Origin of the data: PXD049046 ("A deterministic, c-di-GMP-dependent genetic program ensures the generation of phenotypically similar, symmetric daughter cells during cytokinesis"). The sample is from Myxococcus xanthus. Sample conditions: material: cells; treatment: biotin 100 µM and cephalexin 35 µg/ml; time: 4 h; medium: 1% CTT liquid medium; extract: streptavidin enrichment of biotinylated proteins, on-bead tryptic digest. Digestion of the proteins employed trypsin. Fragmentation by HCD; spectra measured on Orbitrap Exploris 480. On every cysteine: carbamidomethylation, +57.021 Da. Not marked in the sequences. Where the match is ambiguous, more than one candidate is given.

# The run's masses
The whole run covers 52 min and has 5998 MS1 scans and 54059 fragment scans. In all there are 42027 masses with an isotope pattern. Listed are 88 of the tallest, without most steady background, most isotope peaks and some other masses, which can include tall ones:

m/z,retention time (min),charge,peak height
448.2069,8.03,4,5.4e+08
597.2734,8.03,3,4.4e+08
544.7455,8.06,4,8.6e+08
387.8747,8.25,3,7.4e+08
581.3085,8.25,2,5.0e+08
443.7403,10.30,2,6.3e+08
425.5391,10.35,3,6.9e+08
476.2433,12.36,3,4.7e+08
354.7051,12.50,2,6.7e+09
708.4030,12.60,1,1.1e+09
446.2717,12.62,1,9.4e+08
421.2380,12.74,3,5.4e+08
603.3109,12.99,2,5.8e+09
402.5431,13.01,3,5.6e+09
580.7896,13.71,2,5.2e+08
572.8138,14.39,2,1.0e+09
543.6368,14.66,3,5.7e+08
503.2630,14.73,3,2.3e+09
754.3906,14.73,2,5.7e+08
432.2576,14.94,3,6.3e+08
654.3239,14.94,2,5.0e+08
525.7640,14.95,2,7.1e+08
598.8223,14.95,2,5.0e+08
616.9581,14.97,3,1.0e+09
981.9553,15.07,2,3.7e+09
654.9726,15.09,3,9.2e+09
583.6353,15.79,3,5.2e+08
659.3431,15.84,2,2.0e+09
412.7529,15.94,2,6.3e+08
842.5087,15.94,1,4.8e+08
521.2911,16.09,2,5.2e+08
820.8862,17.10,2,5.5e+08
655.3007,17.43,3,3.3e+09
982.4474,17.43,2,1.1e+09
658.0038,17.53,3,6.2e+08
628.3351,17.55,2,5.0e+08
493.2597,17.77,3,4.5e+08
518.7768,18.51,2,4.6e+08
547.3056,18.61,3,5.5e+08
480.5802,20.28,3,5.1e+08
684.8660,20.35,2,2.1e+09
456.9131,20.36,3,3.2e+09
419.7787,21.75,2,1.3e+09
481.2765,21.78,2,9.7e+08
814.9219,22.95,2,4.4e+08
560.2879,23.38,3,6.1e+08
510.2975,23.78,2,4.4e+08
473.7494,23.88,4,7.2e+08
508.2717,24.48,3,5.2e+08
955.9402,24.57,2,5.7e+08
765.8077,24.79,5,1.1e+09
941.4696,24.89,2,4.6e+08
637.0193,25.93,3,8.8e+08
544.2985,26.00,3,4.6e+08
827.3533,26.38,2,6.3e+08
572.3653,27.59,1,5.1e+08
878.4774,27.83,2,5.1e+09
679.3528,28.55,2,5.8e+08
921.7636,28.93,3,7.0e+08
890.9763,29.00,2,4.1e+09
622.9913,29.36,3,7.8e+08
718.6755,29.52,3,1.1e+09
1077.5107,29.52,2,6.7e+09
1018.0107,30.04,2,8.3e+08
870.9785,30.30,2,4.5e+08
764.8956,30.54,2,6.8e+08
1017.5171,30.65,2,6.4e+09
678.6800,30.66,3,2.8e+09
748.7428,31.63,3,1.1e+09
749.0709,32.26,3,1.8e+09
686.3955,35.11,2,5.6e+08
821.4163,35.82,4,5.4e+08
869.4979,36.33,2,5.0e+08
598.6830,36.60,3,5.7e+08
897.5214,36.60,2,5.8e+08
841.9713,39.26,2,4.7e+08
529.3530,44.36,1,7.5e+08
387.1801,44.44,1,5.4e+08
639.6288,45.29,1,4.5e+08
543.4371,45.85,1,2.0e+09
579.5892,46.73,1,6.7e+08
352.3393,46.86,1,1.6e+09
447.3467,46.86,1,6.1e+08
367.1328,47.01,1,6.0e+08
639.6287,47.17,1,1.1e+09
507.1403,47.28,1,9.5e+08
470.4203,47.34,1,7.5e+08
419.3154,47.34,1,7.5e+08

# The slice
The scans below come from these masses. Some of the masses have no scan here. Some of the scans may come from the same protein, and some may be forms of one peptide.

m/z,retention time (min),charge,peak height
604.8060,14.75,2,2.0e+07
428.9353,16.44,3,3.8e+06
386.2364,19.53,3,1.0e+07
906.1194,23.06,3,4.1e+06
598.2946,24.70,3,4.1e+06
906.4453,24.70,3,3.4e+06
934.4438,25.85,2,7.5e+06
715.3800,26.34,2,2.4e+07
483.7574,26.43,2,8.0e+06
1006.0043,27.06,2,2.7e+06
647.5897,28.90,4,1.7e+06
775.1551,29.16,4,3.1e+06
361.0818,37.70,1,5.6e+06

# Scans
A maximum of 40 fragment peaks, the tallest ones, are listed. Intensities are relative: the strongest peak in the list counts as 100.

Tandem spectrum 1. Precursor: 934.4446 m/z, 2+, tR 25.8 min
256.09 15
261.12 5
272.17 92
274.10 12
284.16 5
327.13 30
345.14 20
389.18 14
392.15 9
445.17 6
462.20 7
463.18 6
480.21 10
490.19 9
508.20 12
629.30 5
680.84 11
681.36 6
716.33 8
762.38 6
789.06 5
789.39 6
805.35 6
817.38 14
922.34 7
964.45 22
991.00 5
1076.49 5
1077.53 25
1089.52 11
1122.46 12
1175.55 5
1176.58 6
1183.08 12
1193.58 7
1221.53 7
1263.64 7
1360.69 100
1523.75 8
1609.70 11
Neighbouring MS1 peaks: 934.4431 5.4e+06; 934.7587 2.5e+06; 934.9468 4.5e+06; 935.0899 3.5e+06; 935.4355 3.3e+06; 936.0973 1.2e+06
Interpreted peaks: 272.17 y2+, 629.30 y6+, 716.33 y7+, 817.38 y8+, 964.45 y9+, 1077.53 y10+, 1263.64 y12+, 1360.69 y13+, 680.84 y13++, 1523.75 y14+, 762.38 y14++, 274.10 b3+, 345.14 b4+, 508.20 b5+, 256.09 b3-H2O+, 327.13 b4-H2O+, 490.19 b5-H2O+, 480.21 a5+, 261.12 int(YP), 284.16 int(PSV)
Match: DGTAYPSVLFTSGANDPR
ID confidence: 0.99
Lower-ranked matches: none found
From: prolyl oligopeptidase (MXAN_3129, Q1D7P1)

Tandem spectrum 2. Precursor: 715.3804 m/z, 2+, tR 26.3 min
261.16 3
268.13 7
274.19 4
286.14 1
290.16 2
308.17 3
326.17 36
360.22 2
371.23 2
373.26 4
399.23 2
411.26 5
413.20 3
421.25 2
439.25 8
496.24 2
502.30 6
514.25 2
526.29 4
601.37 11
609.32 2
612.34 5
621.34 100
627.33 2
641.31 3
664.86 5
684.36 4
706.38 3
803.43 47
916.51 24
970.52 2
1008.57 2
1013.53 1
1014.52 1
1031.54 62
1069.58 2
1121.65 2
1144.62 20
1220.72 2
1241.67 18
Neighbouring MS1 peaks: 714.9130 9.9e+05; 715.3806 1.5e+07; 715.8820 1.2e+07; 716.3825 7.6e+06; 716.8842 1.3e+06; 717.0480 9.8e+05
Interpreted peaks: 274.19 y2+, 373.26 y3+, 502.30 y4+, 601.37 y5+, 803.43 y7+, 916.51 y8+, 1031.54 y9+, 1144.62 y10+, 1241.67 y11+, 621.34 y11++, 664.86 y12++, 286.14 b3+, 399.23 b4+, 514.25 b5+, 627.33 b6+, 1013.53 y9-H2O+, 612.34 y11-H2O++, 268.13 b3-H2O+, 496.24 b5-H2O+, 609.32 b6-H2O+, 371.23 a4+, 706.38 prec-H2O++, 326.17 int(PLD), 413.20 int(SPLD), 439.25 int(PLDL), 526.29 int(PLDLS), 641.31 int(PLDLSD)
Match: TSPLDLSDVEVVR
ID confidence: 0.99
Lower-ranked matches: none found
From: prolyl oligopeptidase (MXAN_3129, Q1D7P1)

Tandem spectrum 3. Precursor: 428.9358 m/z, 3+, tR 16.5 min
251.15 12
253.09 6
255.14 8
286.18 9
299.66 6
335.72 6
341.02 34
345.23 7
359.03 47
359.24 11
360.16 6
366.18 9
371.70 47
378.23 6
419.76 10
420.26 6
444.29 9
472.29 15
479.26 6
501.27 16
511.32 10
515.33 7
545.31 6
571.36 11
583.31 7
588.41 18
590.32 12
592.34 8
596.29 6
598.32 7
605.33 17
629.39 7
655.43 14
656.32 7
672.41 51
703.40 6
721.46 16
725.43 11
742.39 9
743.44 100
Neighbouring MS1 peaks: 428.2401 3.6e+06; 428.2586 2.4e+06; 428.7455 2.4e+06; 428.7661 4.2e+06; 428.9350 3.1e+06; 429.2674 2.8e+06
Interpreted peaks: 588.41 y5+, 501.27 b5+, 598.32 b6+, 299.66 b6++
Match: DGTKVPVSILKK
ID confidence: 0.90
Lower-ranked matches: none found
From: prolyl oligopeptidase (MXAN_3129, Q1D7P1)
Apparently also in the isolation window: IHDLMVK, 2+, precursor 428.24. Ions: 251.15 b2+, 366.18 b3+, 479.26 b4+, 605.33 y5+, 742.39 y6+

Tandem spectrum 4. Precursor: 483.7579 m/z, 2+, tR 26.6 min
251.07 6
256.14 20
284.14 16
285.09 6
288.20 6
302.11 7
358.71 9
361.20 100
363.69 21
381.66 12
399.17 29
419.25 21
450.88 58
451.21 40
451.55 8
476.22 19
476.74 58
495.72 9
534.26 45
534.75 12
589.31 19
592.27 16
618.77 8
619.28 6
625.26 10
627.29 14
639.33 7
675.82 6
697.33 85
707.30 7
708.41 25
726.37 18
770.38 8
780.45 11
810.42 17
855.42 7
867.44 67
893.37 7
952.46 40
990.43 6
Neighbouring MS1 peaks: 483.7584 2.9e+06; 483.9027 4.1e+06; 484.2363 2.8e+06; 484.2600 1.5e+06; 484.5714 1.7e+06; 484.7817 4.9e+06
Interpreted peaks: 288.20 y2+, 419.25 y3+, 697.33 y5+, 810.42 y6+, 867.44 y7+
Match: VGIYDMLR
ID confidence: 0.99
Lower-ranked matches: none found
From: prolyl oligopeptidase (MXAN_3129, Q1D7P1)
Apparently also in the isolation window: VPWDPEHIDWR, 3+, precursor 483.90. Ions: 361.20 y2+, 476.22 y3+, 589.31 y4+, 726.37 y5+, 855.42 y6+, 952.46 y7+

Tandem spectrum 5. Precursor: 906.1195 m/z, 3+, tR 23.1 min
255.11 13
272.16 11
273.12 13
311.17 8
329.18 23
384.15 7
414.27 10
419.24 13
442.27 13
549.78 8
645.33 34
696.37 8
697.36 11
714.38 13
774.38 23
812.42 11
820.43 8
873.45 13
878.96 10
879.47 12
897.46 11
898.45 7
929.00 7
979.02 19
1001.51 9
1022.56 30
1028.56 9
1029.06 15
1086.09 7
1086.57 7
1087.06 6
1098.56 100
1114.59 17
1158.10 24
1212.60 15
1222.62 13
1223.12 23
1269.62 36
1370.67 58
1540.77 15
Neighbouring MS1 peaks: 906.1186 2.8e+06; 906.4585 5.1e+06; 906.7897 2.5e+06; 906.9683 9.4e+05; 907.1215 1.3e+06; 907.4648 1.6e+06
Interpreted peaks: 812.42 y7+, 1022.56 y9+, 878.96 y16++, 979.02 y18++, 1028.56 y19++, 1114.59 y21++, 1158.10 y22++, 1222.62 y23++, 273.12 b3+, 697.36 y6-H2O+, 255.11 b3-H2O+, 384.15 b4-H2O+, 879.47 y16++ isotope, 1029.06 y19++ isotope, 1223.12 y23++ isotope
Match: NGTESGDVTVYDVATGKPLPNETVPR
ID confidence: 0.90
Lower-ranked matches: none found
From: prolyl oligopeptidase (MXAN_3129, Q1D7P1)
Apparently also in the isolation window: TAVGITGNPGAVEPEPFR, 2+, precursor 906.47. Ions: 272.16 b3+, 329.18 b4+, 419.24 y3+, 442.27 b5+, 645.33 y5+, 714.38 b8+, 774.38 y6+, 873.45 y7+, 1001.51 y9+, 1098.56 y10+, 1212.60 y11+, 1269.62 y12+, 1370.67 y13+, 1540.77 y15+

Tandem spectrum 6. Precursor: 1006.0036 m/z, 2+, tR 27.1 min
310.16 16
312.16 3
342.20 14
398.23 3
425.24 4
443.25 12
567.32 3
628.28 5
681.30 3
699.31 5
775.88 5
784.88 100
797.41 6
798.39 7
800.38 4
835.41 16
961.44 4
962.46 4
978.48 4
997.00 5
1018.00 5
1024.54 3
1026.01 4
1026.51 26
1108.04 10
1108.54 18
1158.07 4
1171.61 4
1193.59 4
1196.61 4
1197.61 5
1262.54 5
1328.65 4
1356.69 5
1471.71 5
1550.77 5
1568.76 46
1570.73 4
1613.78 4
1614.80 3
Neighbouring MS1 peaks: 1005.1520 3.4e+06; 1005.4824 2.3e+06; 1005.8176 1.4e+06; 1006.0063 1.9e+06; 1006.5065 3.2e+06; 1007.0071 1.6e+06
Interpreted peaks: 567.32 y5+, 797.41 y7+, 1024.54 y9+, 1171.61 y10+, 1356.69 y12+, 1471.71 y13+, 1568.76 y14+, 784.88 y14++, 835.41 y15++, 342.20 b3+, 443.25 b4+, 1550.77 y14-H2O+, 775.88 y14-H2O++, 425.24 b4-H2O+, 997.00 prec-H2O++
Match: VELTPN[Deamidated]GQFNITEYGTVK
ID confidence: 0.90
Lower-ranked matches: none found
From: prolyl oligopeptidase (MXAN_3129, Q1D7P1)

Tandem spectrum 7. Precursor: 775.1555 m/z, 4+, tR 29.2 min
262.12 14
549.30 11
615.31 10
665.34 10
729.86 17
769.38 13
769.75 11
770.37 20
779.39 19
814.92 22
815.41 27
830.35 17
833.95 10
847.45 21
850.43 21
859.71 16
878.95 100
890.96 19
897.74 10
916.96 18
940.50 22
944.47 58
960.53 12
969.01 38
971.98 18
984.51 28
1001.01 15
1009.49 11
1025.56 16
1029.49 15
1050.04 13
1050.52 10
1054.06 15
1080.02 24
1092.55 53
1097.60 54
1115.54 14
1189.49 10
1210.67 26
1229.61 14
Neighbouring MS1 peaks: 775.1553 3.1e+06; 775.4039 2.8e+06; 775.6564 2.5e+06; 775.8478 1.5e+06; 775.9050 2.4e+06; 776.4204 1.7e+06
Interpreted peaks: 1092.55 y10+, 1229.61 y11+, 615.31 y11++, 729.86 y13++, 779.39 y14++, 814.92 y15++, 850.43 y16++, 878.95 y17++, 944.47 y18++, 1001.01 y19++, 984.51 b11+, 1097.60 b12+, 549.30 b12++, 1210.67 b13+, 815.41 y15++ isotope
Match: KLAIQGGSN[Deamidated]GGLLMGAAVTQHPEMYGAVVAR
ID confidence: 0.75
Lower-ranked matches: anything else 0.25
From: prolyl oligopeptidase (MXAN_3129, Q1D7P1), if the peptide is right

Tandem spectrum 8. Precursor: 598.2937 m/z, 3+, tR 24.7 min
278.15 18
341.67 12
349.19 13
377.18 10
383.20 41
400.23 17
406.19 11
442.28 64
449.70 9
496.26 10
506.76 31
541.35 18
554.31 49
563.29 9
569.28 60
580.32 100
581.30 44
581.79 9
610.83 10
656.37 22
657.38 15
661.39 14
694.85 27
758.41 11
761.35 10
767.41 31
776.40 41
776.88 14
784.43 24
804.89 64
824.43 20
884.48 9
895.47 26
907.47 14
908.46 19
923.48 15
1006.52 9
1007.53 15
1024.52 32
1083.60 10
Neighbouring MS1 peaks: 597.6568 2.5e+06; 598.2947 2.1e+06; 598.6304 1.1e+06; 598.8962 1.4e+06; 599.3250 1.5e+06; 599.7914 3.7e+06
Interpreted peaks: 278.15 y2+, 349.19 y3+, 496.26 y4+, 767.41 y7+, 824.43 y8+, 895.47 y9+, 1024.52 y10+, 581.30 y11++, 694.85 y14++, 804.89 y16++, 569.28 y17+++, 449.70 b9++
Match: SPGYGGLHEAGGTLFAMK
ID confidence: 0.99
Lower-ranked matches: none found
From: prolyl oligopeptidase (MXAN_3129, Q1D7P1)
Apparently also in the isolation window: SGIELAHQAVQDVPGLR, 3+, precursor 597.32. Ions: 442.28 y4+, 541.35 y5+, 656.37 y6+, 784.43 y7+, 907.47 b9+

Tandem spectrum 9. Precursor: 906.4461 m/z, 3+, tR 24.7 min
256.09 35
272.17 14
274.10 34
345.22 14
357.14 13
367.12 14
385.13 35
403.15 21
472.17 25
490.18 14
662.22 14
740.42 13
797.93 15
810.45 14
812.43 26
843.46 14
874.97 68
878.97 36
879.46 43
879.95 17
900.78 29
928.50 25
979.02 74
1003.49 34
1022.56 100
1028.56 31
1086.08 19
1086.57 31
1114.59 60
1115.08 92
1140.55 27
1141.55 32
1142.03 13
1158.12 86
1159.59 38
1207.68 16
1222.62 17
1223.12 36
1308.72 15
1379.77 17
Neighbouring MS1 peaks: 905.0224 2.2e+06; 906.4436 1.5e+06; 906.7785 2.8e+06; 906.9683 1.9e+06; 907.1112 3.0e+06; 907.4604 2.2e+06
Against scan 5, this peptide measures about 0.98 Da heavier. Shared peaks include scan 5's y7+, y9+, y16++, y18++, y19++, y21++ and y23++. Shifted by that mass: that scan's b3+ to 274.10.
Interpreted peaks: 272.17 y2+, 812.43 y7+, 1022.56 y9+, 1207.68 y11+, 1308.72 y12+, 1379.77 y13+, 878.97 y16++, 928.50 y17++, 979.02 y18++, 1028.56 y19++, 1086.08 y20++, 1114.59 y21++, 1222.62 y23++, 274.10 b3+, 403.15 b4+, 490.18 b5+, 662.22 b7+, 256.09 b3-H2O+, 385.13 b4-H2O+, 472.17 b5-H2O+, 900.78 prec-NH3+++, 879.46 y16++ isotope, 1223.12 y23++ isotope
Match: N[Deamidated]GTESGDVTVYDVATGKPLPNETVPR
ID confidence: 0.95
Lower-ranked matches: none found
From: prolyl oligopeptidase (MXAN_3129, Q1D7P1)

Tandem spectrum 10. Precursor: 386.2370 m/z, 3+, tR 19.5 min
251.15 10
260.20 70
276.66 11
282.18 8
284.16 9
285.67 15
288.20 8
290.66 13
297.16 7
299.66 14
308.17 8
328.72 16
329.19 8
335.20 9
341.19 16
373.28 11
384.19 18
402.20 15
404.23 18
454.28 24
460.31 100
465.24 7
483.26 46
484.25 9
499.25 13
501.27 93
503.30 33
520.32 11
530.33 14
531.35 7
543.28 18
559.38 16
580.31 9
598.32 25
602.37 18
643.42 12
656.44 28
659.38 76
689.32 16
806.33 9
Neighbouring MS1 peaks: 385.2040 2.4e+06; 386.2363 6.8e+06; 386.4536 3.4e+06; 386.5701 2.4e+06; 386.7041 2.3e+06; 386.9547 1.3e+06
Against scan 3, the neutral mass is about 128.10 Da lighter. The peaks in common include scan 3's b5+, b6+ and b6++. Shifted by that mass: scan 3's y5+ to 460.31 (y4+ here).
Interpreted peaks: 260.20 y2+, 373.28 y3+, 460.31 y4+, 559.38 y5+, 656.44 y6+, 328.72 y6++, 402.20 b4+, 501.27 b5+, 598.32 b6+, 299.66 b6++, 384.19 b4-H2O+, 483.26 b5-H2O+, 580.31 b6-H2O+, 290.66 b6-H2O++
Match: DGTKVPVSILK
ID confidence: 0.98
Lower-ranked matches: none found
From: prolyl oligopeptidase (MXAN_3129, Q1D7P1)

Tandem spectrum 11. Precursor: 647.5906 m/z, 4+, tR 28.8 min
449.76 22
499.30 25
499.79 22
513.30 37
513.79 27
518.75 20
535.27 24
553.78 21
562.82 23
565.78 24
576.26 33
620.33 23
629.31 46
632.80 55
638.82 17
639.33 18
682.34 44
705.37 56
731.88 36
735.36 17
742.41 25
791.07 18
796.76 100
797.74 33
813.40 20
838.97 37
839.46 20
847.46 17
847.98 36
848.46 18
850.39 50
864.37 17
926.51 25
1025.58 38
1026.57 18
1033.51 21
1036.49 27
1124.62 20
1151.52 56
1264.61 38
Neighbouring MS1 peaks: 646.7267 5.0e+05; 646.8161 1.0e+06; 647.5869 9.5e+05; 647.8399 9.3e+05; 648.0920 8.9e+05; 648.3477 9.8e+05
Interpreted peaks: 620.33 y5+, 735.36 y6+, 850.39 y7+, 1036.49 y9+, 518.75 y9++, 1151.52 y10+, 576.26 y10++, 1264.61 y11+, 632.80 y11++, 682.34 y12++, 731.88 y13++, 1033.51 y18++, 796.76 y21+++
Match: AQPPKQQSFLVVLDSVDDTSKER
ID confidence: 0.90
Lower-ranked matches: none found
From: prolyl oligopeptidase (MXAN_3129, Q1D7P1)

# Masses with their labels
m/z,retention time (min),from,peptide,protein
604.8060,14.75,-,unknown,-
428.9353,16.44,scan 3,DGTKVPVSILKK,prolyl oligopeptidase (Q1D7P1)
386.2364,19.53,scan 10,DGTKVPVSILK,prolyl oligopeptidase (Q1D7P1)
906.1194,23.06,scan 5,NGTESGDVTVYDVATGKPLPNETVPR,prolyl oligopeptidase (Q1D7P1)
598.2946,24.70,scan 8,SPGYGGLHEAGGTLFAMK,prolyl oligopeptidase (Q1D7P1)
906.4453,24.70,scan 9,N[Deamidated]GTESGDVTVYDVATGKPLPNETVPR,prolyl oligopeptidase (Q1D7P1)
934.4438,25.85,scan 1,DGTAYPSVLFTSGANDPR,prolyl oligopeptidase (Q1D7P1)
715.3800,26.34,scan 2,TSPLDLSDVEVVR,prolyl oligopeptidase (Q1D7P1)
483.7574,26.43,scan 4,VGIYDMLR,prolyl oligopeptidase (Q1D7P1)
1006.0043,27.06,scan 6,VELTPN[Deamidated]GQFNITEYGTVK,prolyl oligopeptidase (Q1D7P1)
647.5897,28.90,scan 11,AQPPKQQSFLVVLDSVDDTSKER,prolyl oligopeptidase (Q1D7P1)
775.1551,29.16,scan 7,KLAIQGGSN[Deamidated]GGLLMGAAVTQHPEMYGAVVAR (uncertain),"prolyl oligopeptidase (Q1D7P1), if the peptide is right"
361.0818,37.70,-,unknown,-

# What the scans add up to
- Scans 1, 2, 3, 4, 5, 6, 8, 9, 10 and 11: 9 peptides of prolyl oligopeptidase (MXAN_3129, Q1D7P1). These scans cover residues 106-146, 181-206, 450-462, 469-480, 600-625 and 644-661 of its 735 residues. Scan 7 may belong here too.